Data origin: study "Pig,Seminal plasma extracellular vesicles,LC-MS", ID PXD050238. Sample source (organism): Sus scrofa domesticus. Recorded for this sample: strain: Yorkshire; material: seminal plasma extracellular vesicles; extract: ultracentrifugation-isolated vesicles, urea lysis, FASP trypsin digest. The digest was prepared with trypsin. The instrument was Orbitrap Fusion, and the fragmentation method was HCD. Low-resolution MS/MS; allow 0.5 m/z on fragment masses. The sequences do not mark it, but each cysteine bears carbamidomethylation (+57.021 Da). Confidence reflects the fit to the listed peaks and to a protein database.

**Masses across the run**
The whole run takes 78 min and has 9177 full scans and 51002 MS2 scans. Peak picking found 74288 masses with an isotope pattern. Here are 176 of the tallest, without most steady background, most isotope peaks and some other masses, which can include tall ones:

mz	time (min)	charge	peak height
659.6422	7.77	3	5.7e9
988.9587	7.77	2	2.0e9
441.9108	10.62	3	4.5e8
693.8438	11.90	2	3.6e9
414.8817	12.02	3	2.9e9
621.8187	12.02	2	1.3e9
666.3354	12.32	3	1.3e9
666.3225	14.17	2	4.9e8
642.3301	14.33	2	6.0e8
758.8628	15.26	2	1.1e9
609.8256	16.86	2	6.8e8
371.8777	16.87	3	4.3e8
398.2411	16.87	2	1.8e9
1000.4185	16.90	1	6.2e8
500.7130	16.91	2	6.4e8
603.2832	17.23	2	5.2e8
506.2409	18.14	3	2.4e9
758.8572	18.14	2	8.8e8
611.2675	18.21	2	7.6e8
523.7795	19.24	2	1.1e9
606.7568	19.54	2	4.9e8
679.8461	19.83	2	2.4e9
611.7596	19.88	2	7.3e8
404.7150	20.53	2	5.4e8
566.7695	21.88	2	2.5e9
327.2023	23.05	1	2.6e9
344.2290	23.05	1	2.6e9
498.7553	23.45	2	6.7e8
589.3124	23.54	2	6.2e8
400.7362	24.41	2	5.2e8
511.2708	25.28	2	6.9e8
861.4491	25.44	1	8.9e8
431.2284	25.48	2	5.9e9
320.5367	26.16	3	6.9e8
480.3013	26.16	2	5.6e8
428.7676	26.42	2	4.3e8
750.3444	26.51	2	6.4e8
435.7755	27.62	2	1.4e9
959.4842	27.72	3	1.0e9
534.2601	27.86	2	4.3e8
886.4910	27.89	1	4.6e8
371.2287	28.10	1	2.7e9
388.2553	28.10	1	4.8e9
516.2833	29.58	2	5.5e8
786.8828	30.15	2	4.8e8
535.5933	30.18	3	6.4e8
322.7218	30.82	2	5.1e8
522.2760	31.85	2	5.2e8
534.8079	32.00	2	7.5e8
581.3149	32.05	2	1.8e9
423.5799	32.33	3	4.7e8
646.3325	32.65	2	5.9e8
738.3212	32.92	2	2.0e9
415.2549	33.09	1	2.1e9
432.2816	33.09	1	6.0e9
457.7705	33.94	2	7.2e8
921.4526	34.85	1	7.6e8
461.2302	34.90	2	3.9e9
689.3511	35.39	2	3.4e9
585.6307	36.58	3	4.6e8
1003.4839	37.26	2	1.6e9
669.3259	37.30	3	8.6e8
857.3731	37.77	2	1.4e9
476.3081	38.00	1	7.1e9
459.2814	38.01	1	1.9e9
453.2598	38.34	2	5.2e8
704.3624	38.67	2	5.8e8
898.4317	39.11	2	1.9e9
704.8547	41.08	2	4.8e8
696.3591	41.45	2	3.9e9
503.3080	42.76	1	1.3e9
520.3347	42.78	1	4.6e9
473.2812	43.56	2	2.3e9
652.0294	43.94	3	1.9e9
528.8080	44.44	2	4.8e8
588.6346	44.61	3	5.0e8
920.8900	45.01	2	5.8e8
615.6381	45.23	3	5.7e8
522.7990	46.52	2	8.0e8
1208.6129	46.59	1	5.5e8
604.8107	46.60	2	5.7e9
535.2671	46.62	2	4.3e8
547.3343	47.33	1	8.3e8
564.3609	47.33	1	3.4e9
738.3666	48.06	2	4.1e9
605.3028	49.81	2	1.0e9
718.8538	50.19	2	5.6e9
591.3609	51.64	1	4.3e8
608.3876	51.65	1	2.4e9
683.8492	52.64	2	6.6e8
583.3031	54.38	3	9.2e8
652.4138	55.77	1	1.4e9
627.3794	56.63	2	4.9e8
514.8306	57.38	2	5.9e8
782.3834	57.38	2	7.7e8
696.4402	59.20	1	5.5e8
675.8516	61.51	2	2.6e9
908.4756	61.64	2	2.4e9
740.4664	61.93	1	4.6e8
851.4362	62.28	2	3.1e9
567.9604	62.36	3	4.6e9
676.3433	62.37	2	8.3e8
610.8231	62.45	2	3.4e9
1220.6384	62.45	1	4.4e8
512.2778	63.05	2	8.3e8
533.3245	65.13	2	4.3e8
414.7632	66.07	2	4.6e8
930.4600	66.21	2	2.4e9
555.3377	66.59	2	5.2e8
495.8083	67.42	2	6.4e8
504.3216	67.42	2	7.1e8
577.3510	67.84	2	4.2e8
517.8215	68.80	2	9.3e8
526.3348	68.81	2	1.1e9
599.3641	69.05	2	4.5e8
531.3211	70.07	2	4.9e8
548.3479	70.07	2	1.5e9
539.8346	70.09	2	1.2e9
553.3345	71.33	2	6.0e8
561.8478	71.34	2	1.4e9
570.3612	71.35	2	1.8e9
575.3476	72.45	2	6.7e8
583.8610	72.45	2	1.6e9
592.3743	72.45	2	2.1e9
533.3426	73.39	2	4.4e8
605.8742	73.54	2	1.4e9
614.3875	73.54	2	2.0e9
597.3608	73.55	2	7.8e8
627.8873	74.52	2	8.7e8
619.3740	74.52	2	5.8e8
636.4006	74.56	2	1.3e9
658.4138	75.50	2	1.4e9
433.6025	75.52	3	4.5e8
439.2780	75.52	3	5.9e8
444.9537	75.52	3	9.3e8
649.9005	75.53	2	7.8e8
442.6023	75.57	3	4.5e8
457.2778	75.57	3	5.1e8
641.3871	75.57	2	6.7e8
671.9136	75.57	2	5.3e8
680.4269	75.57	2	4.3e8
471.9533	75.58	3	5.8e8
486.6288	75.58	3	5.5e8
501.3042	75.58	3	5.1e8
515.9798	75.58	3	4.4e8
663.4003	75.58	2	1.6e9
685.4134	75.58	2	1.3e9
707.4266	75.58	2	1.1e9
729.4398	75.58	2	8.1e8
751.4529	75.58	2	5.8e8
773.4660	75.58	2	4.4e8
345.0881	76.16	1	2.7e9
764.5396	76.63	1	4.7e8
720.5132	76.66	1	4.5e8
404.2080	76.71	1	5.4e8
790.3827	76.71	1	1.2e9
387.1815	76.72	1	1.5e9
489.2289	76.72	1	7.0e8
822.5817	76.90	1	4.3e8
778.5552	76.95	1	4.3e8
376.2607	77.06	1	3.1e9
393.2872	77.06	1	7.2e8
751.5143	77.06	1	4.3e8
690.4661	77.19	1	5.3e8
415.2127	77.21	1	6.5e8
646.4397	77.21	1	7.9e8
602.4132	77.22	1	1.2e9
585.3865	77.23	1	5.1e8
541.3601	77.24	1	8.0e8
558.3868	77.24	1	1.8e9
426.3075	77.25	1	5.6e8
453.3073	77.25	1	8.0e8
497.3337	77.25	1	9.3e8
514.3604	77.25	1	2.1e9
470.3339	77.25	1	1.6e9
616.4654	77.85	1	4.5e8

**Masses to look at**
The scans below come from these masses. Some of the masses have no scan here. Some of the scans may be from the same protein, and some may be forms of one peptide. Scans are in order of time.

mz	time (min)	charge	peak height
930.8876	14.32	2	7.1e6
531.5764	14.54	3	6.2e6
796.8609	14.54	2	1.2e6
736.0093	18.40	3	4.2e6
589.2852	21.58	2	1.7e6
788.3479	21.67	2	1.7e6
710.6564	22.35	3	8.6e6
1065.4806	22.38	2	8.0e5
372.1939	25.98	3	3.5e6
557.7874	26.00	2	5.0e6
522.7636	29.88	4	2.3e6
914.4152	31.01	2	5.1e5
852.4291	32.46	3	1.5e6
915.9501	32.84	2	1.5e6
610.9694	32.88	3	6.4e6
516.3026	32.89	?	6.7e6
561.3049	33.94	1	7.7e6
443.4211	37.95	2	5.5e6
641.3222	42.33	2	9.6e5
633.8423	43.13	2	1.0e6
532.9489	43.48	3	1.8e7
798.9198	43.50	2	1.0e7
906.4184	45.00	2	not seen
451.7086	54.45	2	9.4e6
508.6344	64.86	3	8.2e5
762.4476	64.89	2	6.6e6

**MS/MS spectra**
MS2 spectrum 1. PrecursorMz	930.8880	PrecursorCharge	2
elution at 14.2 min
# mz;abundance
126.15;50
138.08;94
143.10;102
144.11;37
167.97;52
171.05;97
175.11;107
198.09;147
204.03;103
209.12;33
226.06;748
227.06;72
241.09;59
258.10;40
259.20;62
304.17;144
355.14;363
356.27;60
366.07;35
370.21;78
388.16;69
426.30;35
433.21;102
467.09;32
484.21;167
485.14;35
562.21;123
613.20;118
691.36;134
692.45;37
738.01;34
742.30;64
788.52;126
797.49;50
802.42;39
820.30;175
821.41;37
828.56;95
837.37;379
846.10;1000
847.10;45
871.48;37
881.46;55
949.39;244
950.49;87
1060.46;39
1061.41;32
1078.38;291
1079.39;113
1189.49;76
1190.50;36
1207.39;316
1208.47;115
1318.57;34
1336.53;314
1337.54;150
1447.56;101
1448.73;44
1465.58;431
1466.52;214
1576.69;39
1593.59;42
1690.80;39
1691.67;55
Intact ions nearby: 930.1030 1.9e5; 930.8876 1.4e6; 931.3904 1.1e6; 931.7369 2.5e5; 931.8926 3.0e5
Proposed peptides:
#1 VAPQEEEEEEEEEER 0.99
Source protein: SSD domain-containing protein (A0A8D1Z0U4)
Assigned peaks: 143.10 = a2 | 171.05 = b2 | 175.11 = y1 | 304.17 = y2 | 433.21 = y3 | 562.21 = y4 | 691.36 = y5 | 692.45 = y5 isotope | 788.52 = y12-H2O++ | 797.49 = y12++ | 802.42 = y6-H2O | 820.30 = y6 | 821.41 = y6 isotope | 846.10 = y13++ | 881.46 = y14++ | 949.39 = y7 | 950.49 = y7 isotope | 1060.46 = y8-H2O | 1078.38 = y8 | 1079.39 = y8 isotope | 1189.49 = y9-H2O | 1207.39 = y9 | 1208.47 = y9 isotope | 1318.57 = y10-H2O | 1336.53 = y10 | 1337.54 = y10 isotope | 1447.56 = y11-H2O | 1448.73 = y11-H2O isotope | 1465.58 = y11 | 1466.52 = y11 isotope | 1576.69 = y12-NH3 | 1593.59 = y12 | 1690.80 = y13

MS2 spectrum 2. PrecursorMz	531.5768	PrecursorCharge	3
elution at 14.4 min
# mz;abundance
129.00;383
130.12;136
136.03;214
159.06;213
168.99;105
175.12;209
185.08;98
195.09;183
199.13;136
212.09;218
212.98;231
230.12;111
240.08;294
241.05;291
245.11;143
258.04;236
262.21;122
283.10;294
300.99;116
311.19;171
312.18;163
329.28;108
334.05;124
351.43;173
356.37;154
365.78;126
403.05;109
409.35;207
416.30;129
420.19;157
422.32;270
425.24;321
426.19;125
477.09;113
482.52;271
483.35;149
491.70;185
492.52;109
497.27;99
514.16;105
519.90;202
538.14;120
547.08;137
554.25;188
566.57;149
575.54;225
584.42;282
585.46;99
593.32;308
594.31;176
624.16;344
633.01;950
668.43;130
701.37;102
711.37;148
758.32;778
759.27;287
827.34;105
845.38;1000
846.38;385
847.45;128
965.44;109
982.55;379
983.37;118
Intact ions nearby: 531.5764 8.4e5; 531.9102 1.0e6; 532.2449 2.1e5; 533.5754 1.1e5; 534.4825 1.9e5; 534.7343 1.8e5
Proposed peptides:
#1 QEAPGQHSGFEYSR 0.99
Source protein: Cystathionine gamma-lyase (A0A8D0MIY8)
Assigned peaks: 136.03 = Imm-Y | 175.12 = y1 | 230.12 = a2 | 240.08 = b2-H2O | 245.11 = y2-NH3 | 258.04 = b2 | 262.21 = y2 | 365.78 = b7-H2O++ | 425.24 = y3 | 491.70 = y8++ | 554.25 = y4 | 584.42 = y10++ | 593.32 = b6-H2O | 633.01 = y11++ | 668.43 = y12++ | 701.37 = y5 | 758.32 = y6 | 759.27 = y6 isotope | 845.38 = y7 | 846.38 = y7 isotope | 965.44 = y8-NH3 | 982.55 = y8 | 983.37 = y8 isotope

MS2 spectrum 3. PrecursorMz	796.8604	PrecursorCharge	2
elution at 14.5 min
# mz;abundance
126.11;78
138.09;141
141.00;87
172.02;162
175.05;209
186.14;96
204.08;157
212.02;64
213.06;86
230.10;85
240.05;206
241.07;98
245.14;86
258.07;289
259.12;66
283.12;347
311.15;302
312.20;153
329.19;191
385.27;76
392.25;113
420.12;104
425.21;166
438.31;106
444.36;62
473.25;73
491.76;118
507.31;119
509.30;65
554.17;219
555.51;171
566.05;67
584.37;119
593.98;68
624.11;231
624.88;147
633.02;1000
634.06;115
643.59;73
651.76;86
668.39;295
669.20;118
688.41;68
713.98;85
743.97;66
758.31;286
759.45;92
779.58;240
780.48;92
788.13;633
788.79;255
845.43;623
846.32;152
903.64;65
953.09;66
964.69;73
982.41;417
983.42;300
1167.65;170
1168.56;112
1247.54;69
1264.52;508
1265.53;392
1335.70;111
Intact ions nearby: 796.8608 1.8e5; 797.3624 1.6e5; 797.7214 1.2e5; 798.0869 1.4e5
Same neutral mass as scan 2, in a different charge state and at about the same time. The peaks in common include scan 2's y4, y6, y7, y8, y8++, y10++, y11++ and y12++.
Proposed peptides:
#1 QEAPGQHSGFEYSR 0.99
Source protein: Cystathionine gamma-lyase (A0A8D0MIY8)
Assigned peaks: 175.05 = y1 | 230.10 = a2 | 240.05 = b2-H2O | 245.14 = y2-NH3 | 258.07 = b2 | 311.15 = b3-H2O | 329.19 = b3 | 425.21 = y3 | 491.76 = y8++ | 554.17 = y4 | 584.37 = y10++ | 633.02 = y11++ | 668.39 = y12++ | 758.31 = y6 | 759.45 = y6 isotope | 788.13 = precursor-H2O++ | 845.43 = y7 | 846.32 = y7 isotope | 982.41 = y8 | 983.42 = y8 isotope | 1247.54 = y11-NH3 | 1264.52 = y11 | 1265.53 = y11 isotope | 1335.70 = y12

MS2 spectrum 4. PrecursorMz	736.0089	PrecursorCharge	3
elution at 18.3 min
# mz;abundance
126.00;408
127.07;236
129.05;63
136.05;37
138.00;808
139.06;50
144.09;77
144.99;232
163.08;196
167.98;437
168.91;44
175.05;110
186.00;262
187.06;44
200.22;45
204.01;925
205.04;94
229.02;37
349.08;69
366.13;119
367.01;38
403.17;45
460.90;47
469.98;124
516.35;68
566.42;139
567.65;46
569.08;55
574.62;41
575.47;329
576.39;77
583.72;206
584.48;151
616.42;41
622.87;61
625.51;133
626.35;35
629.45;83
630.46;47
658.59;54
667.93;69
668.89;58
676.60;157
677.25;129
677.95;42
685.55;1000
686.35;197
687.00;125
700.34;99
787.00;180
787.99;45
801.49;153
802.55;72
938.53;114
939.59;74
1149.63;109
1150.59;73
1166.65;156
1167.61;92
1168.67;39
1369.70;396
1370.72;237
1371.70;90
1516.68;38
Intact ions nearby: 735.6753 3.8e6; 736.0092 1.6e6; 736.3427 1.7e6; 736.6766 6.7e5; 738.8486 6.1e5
Proposed peptides: not identified

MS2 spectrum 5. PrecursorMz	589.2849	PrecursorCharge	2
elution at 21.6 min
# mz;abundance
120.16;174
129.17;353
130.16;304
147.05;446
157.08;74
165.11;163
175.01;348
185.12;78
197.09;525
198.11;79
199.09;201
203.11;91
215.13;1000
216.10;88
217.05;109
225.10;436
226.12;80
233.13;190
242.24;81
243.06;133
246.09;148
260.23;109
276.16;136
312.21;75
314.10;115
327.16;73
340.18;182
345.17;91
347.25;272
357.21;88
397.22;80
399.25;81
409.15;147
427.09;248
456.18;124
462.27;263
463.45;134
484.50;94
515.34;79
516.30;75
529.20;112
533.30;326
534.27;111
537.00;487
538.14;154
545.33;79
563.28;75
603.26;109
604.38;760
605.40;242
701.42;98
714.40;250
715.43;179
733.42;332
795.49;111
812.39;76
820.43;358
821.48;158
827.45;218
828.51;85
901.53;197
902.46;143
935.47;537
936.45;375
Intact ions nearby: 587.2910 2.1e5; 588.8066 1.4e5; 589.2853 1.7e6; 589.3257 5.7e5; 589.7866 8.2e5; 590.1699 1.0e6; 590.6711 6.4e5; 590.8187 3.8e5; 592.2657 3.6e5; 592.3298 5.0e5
Proposed peptides:
#1 ELDSEAADSLK 0.99
Source protein: Unc-13 homolog B (UNC13B, A0A8D0UK60)
Assigned peaks: 129.17 = y1-H2O | 147.05 = y1 | 215.13 = a2 | 225.10 = b2-H2O | 242.24 = y2-H2O | 243.06 = b2 | 260.23 = y2 | 340.18 = b3-H2O | 347.25 = y3 | 462.27 = y4 | 515.34 = y5-H2O | 533.30 = y5 | 534.27 = y5 isotope | 604.38 = y6 | 605.40 = y6 isotope | 733.42 = y7 | 820.43 = y8 | 821.48 = y8 isotope | 935.47 = y9 | 936.45 = y9 isotope

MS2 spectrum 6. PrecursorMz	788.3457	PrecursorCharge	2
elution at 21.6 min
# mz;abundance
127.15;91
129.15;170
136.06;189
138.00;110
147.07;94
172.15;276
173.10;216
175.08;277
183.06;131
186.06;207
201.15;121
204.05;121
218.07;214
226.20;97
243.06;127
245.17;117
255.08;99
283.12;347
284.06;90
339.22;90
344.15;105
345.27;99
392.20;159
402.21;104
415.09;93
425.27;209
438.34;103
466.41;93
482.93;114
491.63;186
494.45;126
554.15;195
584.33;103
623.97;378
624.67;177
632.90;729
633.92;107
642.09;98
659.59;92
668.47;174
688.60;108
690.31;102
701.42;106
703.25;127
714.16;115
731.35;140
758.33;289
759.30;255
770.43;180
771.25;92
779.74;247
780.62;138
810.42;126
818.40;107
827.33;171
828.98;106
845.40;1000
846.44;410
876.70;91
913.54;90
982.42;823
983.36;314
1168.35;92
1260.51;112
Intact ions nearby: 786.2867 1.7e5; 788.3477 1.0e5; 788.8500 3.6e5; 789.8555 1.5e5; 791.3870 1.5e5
Relative to scan 3, the neutral mass is about 17.03 Da lighter. Recurring here: scan 3's y3, y4, y6, y7, y8, y10++, y11++ and y12++.
Proposed peptides:
#1 [Gln->pyro-Glu]-QEAPGQHSGFEYSR 0.99
Source protein: Cystathionine gamma-lyase (A0A8D0MIY8)
Assigned peaks: 136.06 = Imm-Y | 175.08 = y1 | 392.20 = b4-NH3 | 425.27 = y3 | 554.15 = y4 | 584.33 = y10++ | 623.97 = y11-H2O++ | 632.90 = y11++ | 668.47 = y12++ | 701.42 = y5 or b13++ | 731.35 = b7 | 758.33 = y6 | 818.40 = b8 | 827.33 = y7-H2O | 845.40 = y7 | 846.44 = y7 isotope | 982.42 = y8 | 983.36 = y8 isotope

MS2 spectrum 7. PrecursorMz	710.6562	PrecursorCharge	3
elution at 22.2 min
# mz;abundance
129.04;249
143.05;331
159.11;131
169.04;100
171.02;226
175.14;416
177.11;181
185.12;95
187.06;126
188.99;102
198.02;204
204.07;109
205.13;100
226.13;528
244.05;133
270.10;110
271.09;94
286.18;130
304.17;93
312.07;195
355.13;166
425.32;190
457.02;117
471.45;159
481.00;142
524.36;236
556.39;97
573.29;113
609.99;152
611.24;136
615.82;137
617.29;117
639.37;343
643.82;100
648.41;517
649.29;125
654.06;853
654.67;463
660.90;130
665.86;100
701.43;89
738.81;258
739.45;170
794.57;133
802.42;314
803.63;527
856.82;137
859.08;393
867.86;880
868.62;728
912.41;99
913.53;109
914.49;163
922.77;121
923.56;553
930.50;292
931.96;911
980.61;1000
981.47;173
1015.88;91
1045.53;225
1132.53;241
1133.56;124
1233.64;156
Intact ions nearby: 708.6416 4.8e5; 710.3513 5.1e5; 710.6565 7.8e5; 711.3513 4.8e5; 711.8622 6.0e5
Relative to scan 1, this peptide measures about 269.19 Da heavier. The peaks in common include that scan's b2 and y1. Shifted by that mass, divided by the ion's charge: that scan's y2 to 573.29 (y4 here), y12++ to 931.96 (y14++ here), y13++ to 980.61 (y15++ here), y14++ to 1015.88 (y16++ here).
Proposed peptides:
#1 VAPQEEEEEEEEEERLR 0.99
Source protein: SSD domain-containing protein (A0A8D1Z0U4)
Assigned peaks: 143.05 = a2 | 171.02 = b2 | 175.14 = y1 | 270.10 = y2-H2O | 457.02 = b8++ | 481.00 = y7++ | 556.39 = y4-NH3 | 573.29 = y4 | 609.99 = y9++ | 654.06 = y15+++ or b6 | 738.81 = y11++ | 803.63 = y12++ | 867.86 = y13++ | 912.41 = b8 | 931.96 = y14++ | 980.61 = y15++ | 1015.88 = y16++

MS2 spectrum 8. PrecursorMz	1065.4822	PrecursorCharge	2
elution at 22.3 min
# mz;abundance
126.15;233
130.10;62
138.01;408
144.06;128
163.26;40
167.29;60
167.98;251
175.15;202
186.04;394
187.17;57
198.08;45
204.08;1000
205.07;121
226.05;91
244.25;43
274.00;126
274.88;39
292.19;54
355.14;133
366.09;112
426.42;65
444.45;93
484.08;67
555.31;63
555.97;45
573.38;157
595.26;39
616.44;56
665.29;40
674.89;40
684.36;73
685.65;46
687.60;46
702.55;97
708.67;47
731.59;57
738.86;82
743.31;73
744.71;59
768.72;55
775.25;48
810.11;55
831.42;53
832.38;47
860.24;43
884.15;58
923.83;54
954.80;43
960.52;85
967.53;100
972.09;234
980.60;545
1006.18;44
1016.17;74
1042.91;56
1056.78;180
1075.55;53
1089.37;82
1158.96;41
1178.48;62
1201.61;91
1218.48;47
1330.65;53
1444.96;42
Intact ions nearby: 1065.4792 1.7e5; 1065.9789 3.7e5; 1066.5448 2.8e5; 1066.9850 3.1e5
The same neutral mass as scan 7, in a different charge state and at about the same time. Shared peaks include that scan's y1, y4, y11++, y15++ and y16++.
Proposed peptides:
#1 VAPQEEEEEEEEEERLR 0.99
Source protein: SSD domain-containing protein (A0A8D1Z0U4)
Assigned peaks: 175.15 = y1 | 426.42 = y3-H2O | 444.45 = y3 | 555.31 = y4-H2O | 573.38 = y4 | 684.36 = y5-H2O | 702.55 = y5 | 738.86 = y11++ | 831.42 = y6 | 960.52 = y7 | 980.60 = y15++ | 1016.17 = y16++ | 1056.78 = precursor-H2O++ | 1089.37 = y8 | 1201.61 = y9-NH3 | 1218.48 = y9 | 1330.65 = y10-NH3

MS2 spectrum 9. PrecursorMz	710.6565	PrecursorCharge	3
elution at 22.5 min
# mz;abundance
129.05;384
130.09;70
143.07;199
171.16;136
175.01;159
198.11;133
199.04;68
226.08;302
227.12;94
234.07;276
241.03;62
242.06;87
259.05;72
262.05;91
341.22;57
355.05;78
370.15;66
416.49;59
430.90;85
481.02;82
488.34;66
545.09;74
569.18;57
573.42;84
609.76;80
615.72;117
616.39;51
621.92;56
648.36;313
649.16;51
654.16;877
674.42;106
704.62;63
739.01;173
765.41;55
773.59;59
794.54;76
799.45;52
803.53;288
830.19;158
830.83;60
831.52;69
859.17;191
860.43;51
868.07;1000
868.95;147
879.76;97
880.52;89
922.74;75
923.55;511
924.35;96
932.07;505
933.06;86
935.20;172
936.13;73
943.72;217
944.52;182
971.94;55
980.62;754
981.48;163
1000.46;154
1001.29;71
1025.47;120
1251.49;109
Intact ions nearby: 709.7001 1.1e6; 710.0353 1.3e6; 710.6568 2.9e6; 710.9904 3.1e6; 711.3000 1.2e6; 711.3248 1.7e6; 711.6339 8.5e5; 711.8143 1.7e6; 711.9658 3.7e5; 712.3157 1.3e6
The same precursor as scan 7 and at about the same time. The peaks in common include scan 7's y1, y4, y9++, y11++, y12++, y13++, y14++ and y15++.
Proposed peptides:
#1 VAPQEEEEEEEEEERLR 0.99
Source protein: SSD domain-containing protein (A0A8D1Z0U4)
Assigned peaks: 143.07 = a2 | 171.16 = b2 | 175.01 = y1 | 545.09 = y8++ | 573.42 = y4 | 609.76 = y9++ | 654.16 = b6 or y15+++ | 674.42 = y10++ | 704.62 = precursor-H2O+++ | 739.01 = y11++ | 765.41 = b7-H2O | 803.53 = y12++ | 831.52 = y6 | 868.07 = y13++ | 932.07 = y14++ | 980.62 = y15++

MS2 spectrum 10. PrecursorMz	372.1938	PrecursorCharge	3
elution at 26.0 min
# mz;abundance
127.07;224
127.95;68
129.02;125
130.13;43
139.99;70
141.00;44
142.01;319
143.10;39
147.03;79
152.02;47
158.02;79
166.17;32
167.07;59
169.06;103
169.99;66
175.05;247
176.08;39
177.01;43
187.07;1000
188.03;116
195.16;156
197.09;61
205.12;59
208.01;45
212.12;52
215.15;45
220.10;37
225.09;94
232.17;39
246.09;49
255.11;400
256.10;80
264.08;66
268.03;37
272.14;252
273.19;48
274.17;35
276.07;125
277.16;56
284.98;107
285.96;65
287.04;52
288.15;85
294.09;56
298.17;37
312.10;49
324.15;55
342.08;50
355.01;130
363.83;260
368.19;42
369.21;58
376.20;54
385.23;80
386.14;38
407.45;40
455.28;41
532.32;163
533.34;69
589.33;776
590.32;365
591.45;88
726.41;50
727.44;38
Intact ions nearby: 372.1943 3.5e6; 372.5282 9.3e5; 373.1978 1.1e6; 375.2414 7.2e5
Proposed peptides:
#1 DVSSHGFLPR 0.99
Source protein: Cystathionine gamma-lyase (A0A8D0MIY8)
Assigned peaks: 158.02 = y1-NH3 | 175.05 = y1 | 187.07 = a2 | 197.09 = b2-H2O | 215.15 = b2 | 255.11 = y2-NH3 or b5-H2O++ | 272.14 = y2 | 363.83 = y6++ | 368.19 = y3-NH3 | 385.23 = y3 | 532.32 = y4 | 533.34 = y4 isotope | 589.33 = y5 | 590.32 = y5 isotope | 726.41 = y6

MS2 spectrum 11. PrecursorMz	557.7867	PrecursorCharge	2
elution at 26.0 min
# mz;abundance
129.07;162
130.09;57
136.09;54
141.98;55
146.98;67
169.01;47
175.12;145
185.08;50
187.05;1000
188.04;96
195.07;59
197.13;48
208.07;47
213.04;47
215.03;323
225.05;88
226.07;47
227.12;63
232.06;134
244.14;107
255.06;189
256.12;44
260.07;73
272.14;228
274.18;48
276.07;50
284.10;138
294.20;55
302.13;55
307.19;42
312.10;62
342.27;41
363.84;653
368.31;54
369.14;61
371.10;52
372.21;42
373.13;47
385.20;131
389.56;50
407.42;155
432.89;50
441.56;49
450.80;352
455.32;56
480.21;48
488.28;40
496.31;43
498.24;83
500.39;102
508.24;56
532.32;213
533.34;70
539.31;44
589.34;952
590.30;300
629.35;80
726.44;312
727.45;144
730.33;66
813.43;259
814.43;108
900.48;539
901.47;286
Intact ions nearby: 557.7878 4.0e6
Same neutral mass as scan 10, at another charge and at about the same time. Recurring here: scan 10's b2, y1, y2, y3, y4, y5, y6 and y6++.
Proposed peptides:
#1 DVSSHGFLPR 0.99
Source protein: Cystathionine gamma-lyase (A0A8D0MIY8)
Assigned peaks: 175.12 = y1 | 187.05 = a2 | 197.13 = b2-H2O | 215.03 = b2 | 272.14 = y2 | 274.18 = a3 | 284.10 = b3-H2O | 302.13 = b3 | 363.84 = y6++ | 368.31 = y3-NH3 | 371.10 = b4-H2O | 385.20 = y3 | 407.42 = y7++ | 450.80 = y8++ | 498.24 = a5 | 500.39 = y9++ | 508.24 = b5-H2O | 532.32 = y4 | 533.34 = y4 isotope | 589.34 = y5 | 590.30 = y5 isotope | 726.44 = y6 | 727.45 = y6 isotope | 730.33 = b7 | 813.43 = y7 | 814.43 = y7 isotope | 900.48 = y8 | 901.47 = y8 isotope

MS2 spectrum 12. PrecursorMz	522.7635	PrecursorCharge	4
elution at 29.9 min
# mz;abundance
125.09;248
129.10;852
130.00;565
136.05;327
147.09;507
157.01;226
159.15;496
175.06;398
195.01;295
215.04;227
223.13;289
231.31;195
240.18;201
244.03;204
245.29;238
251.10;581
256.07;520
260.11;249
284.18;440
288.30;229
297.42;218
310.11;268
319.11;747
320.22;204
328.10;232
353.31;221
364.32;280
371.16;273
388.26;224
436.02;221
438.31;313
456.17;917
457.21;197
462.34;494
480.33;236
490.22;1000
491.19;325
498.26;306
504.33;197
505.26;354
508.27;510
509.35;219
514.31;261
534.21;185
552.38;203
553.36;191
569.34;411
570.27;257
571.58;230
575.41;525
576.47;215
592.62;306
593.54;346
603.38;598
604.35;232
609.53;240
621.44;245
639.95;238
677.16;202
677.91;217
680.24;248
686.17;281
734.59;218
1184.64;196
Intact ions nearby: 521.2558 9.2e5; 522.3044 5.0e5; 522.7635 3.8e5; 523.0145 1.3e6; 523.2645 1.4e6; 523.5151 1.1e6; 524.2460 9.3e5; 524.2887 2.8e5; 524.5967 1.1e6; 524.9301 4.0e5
Proposed peptides:
#1 EKLHIPWGDNSNQLHGDK 0.99
Source protein: G protein subunit alpha 13 (GNA13, A0A8D1KZL0)
Assigned peaks: 129.10 = y1-H2O | 147.09 = y1 | 159.15 = Imm-W | 244.03 = y2-H2O | 319.11 = y3 | 371.16 = b3 | 456.17 = y4 | 457.21 = y4 isotope | 490.22 = y13+++ or b4-H2O | 508.27 = b4 | 509.35 = b4 isotope | 569.34 = y5 | 592.62 = y11++ | 603.38 = b5-H2O | 621.44 = b5 | 686.17 = y12++ | 734.59 = y13++ | 1184.64 = y11

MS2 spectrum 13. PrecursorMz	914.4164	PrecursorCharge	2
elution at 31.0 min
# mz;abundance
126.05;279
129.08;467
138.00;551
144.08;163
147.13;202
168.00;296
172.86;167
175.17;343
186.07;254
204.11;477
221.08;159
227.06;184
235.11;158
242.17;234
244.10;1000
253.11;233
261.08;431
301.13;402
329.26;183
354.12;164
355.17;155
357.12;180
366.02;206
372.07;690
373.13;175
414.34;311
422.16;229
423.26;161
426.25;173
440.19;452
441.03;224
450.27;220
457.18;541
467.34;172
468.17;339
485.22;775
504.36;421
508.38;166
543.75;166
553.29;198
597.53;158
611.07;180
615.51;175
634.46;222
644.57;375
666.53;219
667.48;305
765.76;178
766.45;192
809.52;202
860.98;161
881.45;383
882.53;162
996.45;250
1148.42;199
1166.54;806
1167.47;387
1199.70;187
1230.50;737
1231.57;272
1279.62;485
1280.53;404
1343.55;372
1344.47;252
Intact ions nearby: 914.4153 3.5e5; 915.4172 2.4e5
Proposed peptides:
#1 AGDQIISM[Oxidation]DDVYGGTNR 0.99
Source protein: Cystathionine gamma-lyase (A0A8D0MIY8)
Assigned peaks: 129.08 = b2 | 175.17 = y1 | 227.06 = b3-NH3 | 244.10 = b3 | 354.12 = b4-H2O | 372.07 = b4 | 373.13 = b4 isotope | 467.34 = b5-H2O | 468.17 = b5-NH3 | 485.22 = b5 | 504.36 = y5 | 667.48 = y6 or b7-H2O | 766.45 = y7 | 881.45 = y8 | 882.53 = y8 isotope | 996.45 = y9 | 1230.50 = y11 | 1231.57 = y11 isotope | 1343.55 = y12 | 1344.47 = y12 isotope

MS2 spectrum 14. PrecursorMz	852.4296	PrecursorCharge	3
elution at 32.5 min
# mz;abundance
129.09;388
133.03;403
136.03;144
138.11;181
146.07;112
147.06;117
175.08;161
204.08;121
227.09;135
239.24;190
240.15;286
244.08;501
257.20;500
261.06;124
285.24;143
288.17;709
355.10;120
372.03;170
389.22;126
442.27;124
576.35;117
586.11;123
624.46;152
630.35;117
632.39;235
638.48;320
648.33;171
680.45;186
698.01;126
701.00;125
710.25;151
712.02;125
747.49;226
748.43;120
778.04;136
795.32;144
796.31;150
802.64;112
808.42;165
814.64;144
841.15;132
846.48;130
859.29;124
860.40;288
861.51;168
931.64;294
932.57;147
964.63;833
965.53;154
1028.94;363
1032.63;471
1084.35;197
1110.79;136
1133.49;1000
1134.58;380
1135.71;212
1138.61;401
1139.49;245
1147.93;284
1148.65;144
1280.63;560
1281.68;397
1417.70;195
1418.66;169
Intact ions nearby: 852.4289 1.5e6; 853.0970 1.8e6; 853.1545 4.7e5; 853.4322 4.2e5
Proposed peptides:
#1 DQQQKPLYHHFTTAINTEN[Deamidated]IR 0.70
#2 DQQQKPLYHHFTTAIN[Deamidated]TENIR 0.30
The site of the modification is ambiguous.
Source protein: G protein subunit alpha 13 (GNA13, A0A8D1KZL0)
Assigned peaks (first sequence): 136.03 = Imm-Y | 175.08 = y1 | 227.09 = b2-NH3 | 244.08 = b2 | 288.17 = y2 | 355.10 = b3-NH3 | 372.03 = b3 | 638.48 = b10++ | 712.02 = b11++ | 747.49 = y6 | 748.43 = y6 isotope | 778.04 = y13++ | 846.48 = precursor-H2O+++ | 859.29 = y14++ | 860.40 = y7 | 861.51 = y7 isotope | 964.63 = y16++ | 1028.94 = y17++ | 1032.63 = y9 | 1133.49 = y10 | 1138.61 = b9 | 1139.49 = b9 isotope | 1280.63 = y11 | 1281.68 = y11 isotope | 1417.70 = y12 | 1418.66 = y12 isotope

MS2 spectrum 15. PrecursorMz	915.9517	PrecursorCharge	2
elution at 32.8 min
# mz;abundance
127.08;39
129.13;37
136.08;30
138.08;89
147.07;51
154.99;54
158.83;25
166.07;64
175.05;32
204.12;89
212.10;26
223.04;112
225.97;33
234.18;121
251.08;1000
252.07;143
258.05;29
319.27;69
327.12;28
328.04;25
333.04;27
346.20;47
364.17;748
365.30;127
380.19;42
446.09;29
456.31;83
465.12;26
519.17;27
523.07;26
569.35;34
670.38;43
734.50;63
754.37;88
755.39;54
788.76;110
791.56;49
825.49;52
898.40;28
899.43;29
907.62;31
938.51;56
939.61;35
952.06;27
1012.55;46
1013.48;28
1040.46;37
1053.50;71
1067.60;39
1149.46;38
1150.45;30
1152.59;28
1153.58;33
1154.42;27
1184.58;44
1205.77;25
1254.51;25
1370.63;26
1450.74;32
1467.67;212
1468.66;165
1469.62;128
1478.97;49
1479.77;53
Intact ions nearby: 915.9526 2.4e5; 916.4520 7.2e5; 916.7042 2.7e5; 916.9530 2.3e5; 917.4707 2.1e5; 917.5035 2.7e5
Compared with scan 12, this peptide measures about 257.14 Da lighter. Recurring here: scan 12's y1, y3, y4, y5, y11 and y13++. Moved by the same mass: that scan's b4 to 251.08 (b2 here), b5 to 364.17 (b3 here).
Proposed peptides:
#1 LHIPWGDNSNQLHGDK 0.99
Source protein: G protein subunit alpha 13 (GNA13, A0A8D1KZL0)
Assigned peaks: 129.13 = y1-H2O | 147.07 = y1 | 223.04 = a2 | 234.18 = b2-NH3 | 251.08 = b2 | 319.27 = y3 | 346.20 = b3-H2O | 364.17 = b3 | 365.30 = b3 isotope | 456.31 = y4 | 569.35 = y5 | 734.50 = y13++ | 898.40 = y8 | 1012.55 = y9 | 1013.48 = y9 isotope | 1184.58 = y11 | 1370.63 = y12 | 1467.67 = y13 | 1468.66 = y13 isotope

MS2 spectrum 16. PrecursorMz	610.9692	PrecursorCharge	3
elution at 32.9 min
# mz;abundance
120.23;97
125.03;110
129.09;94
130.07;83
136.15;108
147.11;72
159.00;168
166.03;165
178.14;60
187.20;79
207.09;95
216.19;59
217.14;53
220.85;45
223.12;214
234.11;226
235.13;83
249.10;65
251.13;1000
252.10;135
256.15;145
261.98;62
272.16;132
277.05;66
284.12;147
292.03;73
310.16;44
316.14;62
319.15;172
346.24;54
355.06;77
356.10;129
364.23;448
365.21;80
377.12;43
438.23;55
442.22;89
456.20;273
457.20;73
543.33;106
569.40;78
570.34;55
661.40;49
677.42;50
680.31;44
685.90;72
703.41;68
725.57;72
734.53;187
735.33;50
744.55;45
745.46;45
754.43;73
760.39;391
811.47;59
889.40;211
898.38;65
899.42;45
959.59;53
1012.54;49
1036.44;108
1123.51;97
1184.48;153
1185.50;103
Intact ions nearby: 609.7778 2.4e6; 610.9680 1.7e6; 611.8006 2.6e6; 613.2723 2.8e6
The same neutral mass as scan 15, in a different charge state and at about the same time. Recurring here: that scan's y1, y3, y4, y5, y8, y9, y11 and y13++.
Proposed peptides:
#1 LHIPWGDNSNQLHGDK 0.99
Source protein: G protein subunit alpha 13 (GNA13, A0A8D1KZL0)
Assigned peaks: 129.09 = y1-H2O | 147.11 = y1 | 159.00 = Imm-W | 223.12 = a2 | 234.11 = b2-NH3 | 251.13 = b2 | 261.98 = y2 | 319.15 = y3 | 346.24 = b3-H2O | 364.23 = b3 | 365.21 = b3 isotope | 438.23 = y4-H2O | 456.20 = y4 | 457.20 = y4 isotope | 569.40 = y5 | 680.31 = y6-NH3 | 685.90 = y12++ | 734.53 = y13++ | 811.47 = y7 | 898.38 = y8 | 899.42 = y8 isotope | 1012.54 = y9 | 1184.48 = y11 | 1185.50 = y11 isotope

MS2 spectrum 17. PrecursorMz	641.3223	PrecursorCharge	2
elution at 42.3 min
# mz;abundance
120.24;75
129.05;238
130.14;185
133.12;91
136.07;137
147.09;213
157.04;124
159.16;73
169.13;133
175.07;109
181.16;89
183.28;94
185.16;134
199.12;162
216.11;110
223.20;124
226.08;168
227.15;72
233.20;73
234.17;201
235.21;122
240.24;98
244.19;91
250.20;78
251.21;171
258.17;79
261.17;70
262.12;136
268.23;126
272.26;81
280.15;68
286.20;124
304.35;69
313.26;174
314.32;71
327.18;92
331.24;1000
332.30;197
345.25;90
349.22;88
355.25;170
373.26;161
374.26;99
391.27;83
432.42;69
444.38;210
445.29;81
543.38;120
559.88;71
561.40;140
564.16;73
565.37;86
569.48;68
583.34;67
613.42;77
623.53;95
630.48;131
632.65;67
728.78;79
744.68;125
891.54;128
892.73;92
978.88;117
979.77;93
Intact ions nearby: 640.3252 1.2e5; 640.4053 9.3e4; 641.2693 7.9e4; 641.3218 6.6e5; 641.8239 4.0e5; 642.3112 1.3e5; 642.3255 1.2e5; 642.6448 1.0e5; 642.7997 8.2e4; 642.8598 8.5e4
Proposed peptides:
#1 [Acetyl]-SSSSFNSVLPSK 0.99
Source protein: Cystathionine gamma-lyase (A0A8D0MIY8)
Assigned peaks: 120.24 = Imm-F | 147.09 = y1 | 199.12 = b2-H2O | 234.17 = y2 | 286.20 = b3-H2O | 304.35 = b3 | 313.26 = y3-H2O | 331.24 = y3 | 391.27 = b4 | 444.38 = y4 | 445.29 = y4 isotope | 543.38 = y5 | 613.42 = y6-NH3 | 630.48 = y6 | 891.54 = y8 | 892.73 = y8 isotope

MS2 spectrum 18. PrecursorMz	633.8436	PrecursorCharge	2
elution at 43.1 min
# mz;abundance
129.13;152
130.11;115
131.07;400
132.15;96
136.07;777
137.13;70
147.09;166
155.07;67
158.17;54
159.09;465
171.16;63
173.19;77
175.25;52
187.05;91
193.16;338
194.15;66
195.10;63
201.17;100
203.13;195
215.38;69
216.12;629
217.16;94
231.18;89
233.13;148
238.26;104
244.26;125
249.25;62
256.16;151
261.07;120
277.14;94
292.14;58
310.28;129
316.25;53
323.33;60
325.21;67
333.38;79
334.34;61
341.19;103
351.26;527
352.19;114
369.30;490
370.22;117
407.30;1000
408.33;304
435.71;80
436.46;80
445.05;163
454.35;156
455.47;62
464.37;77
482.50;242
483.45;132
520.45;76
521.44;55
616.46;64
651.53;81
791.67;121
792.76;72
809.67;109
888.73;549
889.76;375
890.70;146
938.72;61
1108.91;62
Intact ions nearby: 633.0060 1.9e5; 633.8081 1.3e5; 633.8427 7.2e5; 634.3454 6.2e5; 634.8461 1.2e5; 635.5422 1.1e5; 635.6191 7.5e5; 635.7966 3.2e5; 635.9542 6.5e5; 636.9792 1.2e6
Proposed peptides:
#1 SAGYPGTLIPYK 0.99
Source protein: Dehydrogenase/reductase SDR family member 11 (DHRS11, F1S1B9)
Assigned peaks: 129.13 = y1-H2O | 131.07 = a2 | 136.07 = Imm-Y | 147.09 = y1 | 159.09 = b2 | 216.12 = b3 | 292.14 = y2-H2O | 310.28 = y2 | 351.26 = a4 | 407.30 = y3 | 408.33 = y3 isotope | 445.05 = y8++ | 520.45 = y4 | 791.67 = y7 | 792.76 = y7 isotope | 888.73 = y8 | 889.76 = y8 isotope

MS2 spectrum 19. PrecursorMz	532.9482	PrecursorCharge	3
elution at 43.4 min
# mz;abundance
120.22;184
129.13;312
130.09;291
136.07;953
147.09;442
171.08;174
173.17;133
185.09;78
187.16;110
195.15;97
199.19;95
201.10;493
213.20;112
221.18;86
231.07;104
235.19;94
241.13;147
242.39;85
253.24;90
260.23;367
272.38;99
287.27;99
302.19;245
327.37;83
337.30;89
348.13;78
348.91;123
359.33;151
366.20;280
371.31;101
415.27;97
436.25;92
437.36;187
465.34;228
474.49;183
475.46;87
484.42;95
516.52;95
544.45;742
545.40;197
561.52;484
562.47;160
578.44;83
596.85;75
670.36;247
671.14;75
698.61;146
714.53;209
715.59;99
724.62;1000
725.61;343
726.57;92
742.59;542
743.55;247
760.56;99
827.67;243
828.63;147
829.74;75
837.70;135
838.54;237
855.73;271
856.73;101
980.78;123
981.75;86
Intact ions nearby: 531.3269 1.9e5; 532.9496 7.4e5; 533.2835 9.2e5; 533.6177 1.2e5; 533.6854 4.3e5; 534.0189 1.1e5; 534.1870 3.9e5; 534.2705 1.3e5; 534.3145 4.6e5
Proposed peptides:
#1 EEFRPTIYSN[Deamidated]VIK 0.99
Source protein: G protein subunit alpha 13 (GNA13, A0A8D1KZL0)
Assigned peaks: 120.22 = Imm-F | 129.13 = y1-H2O | 136.07 = Imm-Y | 147.09 = y1 | 242.39 = y2-H2O | 260.23 = y2 | 359.33 = y3 | 437.36 = b7++ | 474.49 = y4 | 544.45 = b4-H2O or y5-NH3 | 561.52 = y5 | 670.36 = y11++ | 724.62 = y6 | 725.61 = y6 isotope | 760.56 = b6 | 837.70 = y7

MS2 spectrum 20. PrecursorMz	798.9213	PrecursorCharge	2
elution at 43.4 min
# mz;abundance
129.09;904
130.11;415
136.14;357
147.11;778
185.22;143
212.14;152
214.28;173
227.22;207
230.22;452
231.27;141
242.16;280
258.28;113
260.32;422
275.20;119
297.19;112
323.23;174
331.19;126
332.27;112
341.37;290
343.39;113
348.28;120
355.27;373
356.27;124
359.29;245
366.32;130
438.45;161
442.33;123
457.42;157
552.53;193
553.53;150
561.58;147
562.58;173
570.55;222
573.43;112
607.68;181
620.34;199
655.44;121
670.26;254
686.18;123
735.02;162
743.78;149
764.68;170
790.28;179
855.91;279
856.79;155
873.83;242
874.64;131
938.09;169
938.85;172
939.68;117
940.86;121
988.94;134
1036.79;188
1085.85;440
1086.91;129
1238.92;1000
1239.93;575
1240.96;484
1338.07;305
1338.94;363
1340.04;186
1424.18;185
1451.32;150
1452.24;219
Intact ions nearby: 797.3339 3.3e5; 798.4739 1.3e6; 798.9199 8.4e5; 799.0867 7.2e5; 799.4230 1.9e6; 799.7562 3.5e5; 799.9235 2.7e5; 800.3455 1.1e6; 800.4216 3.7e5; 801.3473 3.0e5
Same neutral mass as scan 19, at another charge and at about the same time. Shared peaks include scan 19's y1, y2, y3, y5 and y11++.
Proposed peptides:
#1 EEFRPTIYSN[Deamidated]VIK 0.98
Source protein: G protein subunit alpha 13 (GNA13, A0A8D1KZL0)
Assigned peaks: 136.14 = Imm-Y | 147.11 = y1 | 260.32 = y2 | 341.37 = y3-H2O | 359.29 = y3 | 457.42 = y4-NH3 | 561.58 = y5 | 562.58 = b4 | 670.26 = y11++ | 790.28 = precursor-H2O++ | 873.83 = b7 | 874.64 = b7 isotope | 938.85 = y8 | 939.68 = y8 isotope | 1036.79 = b8 | 1238.92 = b10 | 1239.93 = b10 isotope | 1338.07 = b11 | 1338.94 = y11 | 1340.04 = y11 isotope

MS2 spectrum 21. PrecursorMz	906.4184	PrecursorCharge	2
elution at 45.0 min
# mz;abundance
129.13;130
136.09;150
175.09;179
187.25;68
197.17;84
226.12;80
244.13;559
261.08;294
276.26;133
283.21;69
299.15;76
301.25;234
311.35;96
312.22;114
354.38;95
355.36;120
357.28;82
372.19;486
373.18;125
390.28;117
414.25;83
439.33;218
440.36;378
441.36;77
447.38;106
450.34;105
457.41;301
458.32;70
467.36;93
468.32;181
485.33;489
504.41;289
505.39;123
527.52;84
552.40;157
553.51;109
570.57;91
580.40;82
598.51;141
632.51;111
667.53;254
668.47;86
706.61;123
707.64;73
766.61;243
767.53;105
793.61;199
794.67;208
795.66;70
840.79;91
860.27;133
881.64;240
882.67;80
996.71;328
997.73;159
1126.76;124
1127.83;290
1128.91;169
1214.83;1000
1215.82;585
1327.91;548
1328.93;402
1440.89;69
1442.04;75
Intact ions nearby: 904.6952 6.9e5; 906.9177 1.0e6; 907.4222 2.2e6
Relative to scan 13, this peptide measures about 16.00 Da lighter. Shared peaks include that scan's b3, b4, b5, y1, y5, y7, y8 and y9. Moved by the same mass: that scan's y11 to 1214.83, y12 to 1327.91.
Proposed peptides:
#1 AGDQIISMDDVYGGTNR 0.99
Source protein: Cystathionine gamma-lyase (A0A8D0MIY8)
Assigned peaks: 129.13 = b2 | 136.09 = Imm-Y | 175.09 = y1 | 226.12 = b3-H2O | 244.13 = b3 | 354.38 = b4-H2O | 355.36 = b4-NH3 | 372.19 = b4 | 373.18 = b4 isotope | 390.28 = y3 | 447.38 = y4 | 457.41 = a5 | 467.36 = b5-H2O | 468.32 = b5-NH3 | 485.33 = b5 | 504.41 = y5 | 505.39 = y5 isotope | 570.57 = a6 | 580.40 = b6-H2O | 598.51 = b6 | 667.53 = y6 or b7-H2O | 766.61 = y7 | 767.53 = y7 isotope | 881.64 = y8 | 882.67 = y8 isotope | 996.71 = y9 | 997.73 = y9 isotope | 1127.83 = y10 or b11-H2O | 1214.83 = y11 | 1215.82 = y11 isotope | 1327.91 = y12 | 1328.93 = y12 isotope | 1440.89 = y13 | 1442.04 = y13 isotope

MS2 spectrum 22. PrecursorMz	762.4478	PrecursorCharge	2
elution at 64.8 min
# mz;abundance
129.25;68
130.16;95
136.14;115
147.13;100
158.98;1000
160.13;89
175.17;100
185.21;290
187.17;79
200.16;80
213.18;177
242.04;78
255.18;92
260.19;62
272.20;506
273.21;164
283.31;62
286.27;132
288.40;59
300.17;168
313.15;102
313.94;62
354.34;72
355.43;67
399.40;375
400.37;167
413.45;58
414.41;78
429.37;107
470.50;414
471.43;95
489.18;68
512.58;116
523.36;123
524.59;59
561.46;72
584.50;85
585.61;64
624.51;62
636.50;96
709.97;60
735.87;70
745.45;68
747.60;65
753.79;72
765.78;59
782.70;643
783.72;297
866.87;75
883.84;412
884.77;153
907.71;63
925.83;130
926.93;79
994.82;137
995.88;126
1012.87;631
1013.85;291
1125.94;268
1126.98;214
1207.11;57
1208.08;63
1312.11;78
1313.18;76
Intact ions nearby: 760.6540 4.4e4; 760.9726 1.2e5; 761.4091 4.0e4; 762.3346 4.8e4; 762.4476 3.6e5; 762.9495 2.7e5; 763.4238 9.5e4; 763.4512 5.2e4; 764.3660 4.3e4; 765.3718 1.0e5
Proposed peptides:
#1 LVWIETPTNPILK 0.99
Source protein: Cystathionine gamma-lyase (A0A8D0MIY8)
Assigned peaks: 129.25 = y1-H2O | 130.16 = y1-NH3 | 147.13 = y1 | 158.98 = Imm-W | 185.21 = a2 | 213.18 = b2 | 399.40 = b3 | 470.50 = y4 | 471.43 = y4 isotope | 512.58 = b4 | 584.50 = y5 | 753.79 = precursor-H2O++ | 765.78 = y7-NH3 | 782.70 = y7 | 783.72 = y7 isotope | 883.84 = y8 | 884.77 = y8 isotope | 994.82 = y9-H2O | 1012.87 = y9 | 1013.85 = y9 isotope | 1125.94 = y10 | 1126.98 = y10 isotope | 1312.11 = y11 | 1313.18 = y11 isotope

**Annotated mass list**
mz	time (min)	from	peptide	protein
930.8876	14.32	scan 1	VAPQEEEEEEEEEER	SSD domain-containing protein (A0A8D1Z0U4)
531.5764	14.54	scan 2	QEAPGQHSGFEYSR	Cystathionine gamma-lyase (A0A8D0MIY8)
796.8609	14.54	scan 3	QEAPGQHSGFEYSR	Cystathionine gamma-lyase (A0A8D0MIY8)
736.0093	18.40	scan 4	unknown	-
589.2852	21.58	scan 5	ELDSEAADSLK	UNC13B
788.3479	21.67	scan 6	[Gln->pyro-Glu]-QEAPGQHSGFEYSR	Cystathionine gamma-lyase (A0A8D0MIY8)
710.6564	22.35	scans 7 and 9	VAPQEEEEEEEEEERLR	SSD domain-containing protein (A0A8D1Z0U4)
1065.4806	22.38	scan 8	VAPQEEEEEEEEEERLR	SSD domain-containing protein (A0A8D1Z0U4)
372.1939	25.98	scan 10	DVSSHGFLPR	Cystathionine gamma-lyase (A0A8D0MIY8)
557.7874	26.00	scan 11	DVSSHGFLPR	Cystathionine gamma-lyase (A0A8D0MIY8)
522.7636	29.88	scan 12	EKLHIPWGDNSNQLHGDK	GNA13
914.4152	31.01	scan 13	AGDQIISM[Oxidation]DDVYGGTNR	Cystathionine gamma-lyase (A0A8D0MIY8)
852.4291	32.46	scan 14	DQQQKPLYHHFTTAINTEN[Deamidated]IR (site uncertain)	GNA13
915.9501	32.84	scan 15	LHIPWGDNSNQLHGDK	GNA13
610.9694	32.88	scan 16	LHIPWGDNSNQLHGDK	GNA13
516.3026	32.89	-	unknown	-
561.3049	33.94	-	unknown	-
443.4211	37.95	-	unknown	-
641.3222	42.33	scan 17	[Acetyl]-SSSSFNSVLPSK	Cystathionine gamma-lyase (A0A8D0MIY8)
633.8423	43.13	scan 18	SAGYPGTLIPYK	DHRS11
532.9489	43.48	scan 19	EEFRPTIYSN[Deamidated]VIK	GNA13
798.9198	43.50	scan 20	EEFRPTIYSN[Deamidated]VIK	GNA13
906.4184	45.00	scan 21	AGDQIISMDDVYGGTNR	Cystathionine gamma-lyase (A0A8D0MIY8)
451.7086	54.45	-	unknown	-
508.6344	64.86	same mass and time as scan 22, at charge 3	LVWIETPTNPILK	Cystathionine gamma-lyase (A0A8D0MIY8)
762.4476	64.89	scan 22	LVWIETPTNPILK	Cystathionine gamma-lyase (A0A8D0MIY8)

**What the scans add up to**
- Scans 1, 7, 8 and 9: 2 peptides of SSD domain-containing protein (A0A8D1Z0U4). These scans cover residues 24-40 of its 530 residues.
- Scans 2, 3, 6, 10, 11, 13, 17, 21 and 22: 5 peptides of Cystathionine gamma-lyase (A0A8D0MIY8). These scans cover residues 2-13, 20-29, 64-77, 118-134 and 168-180 of its 428 residues.
- Scans 12, 14, 15, 16, 19 and 20: 4 peptides of G protein subunit alpha 13 (GNA13, A0A8D1KZL0). These scans cover residues 82-94, 104-121 and 336-356 of its 377 residues.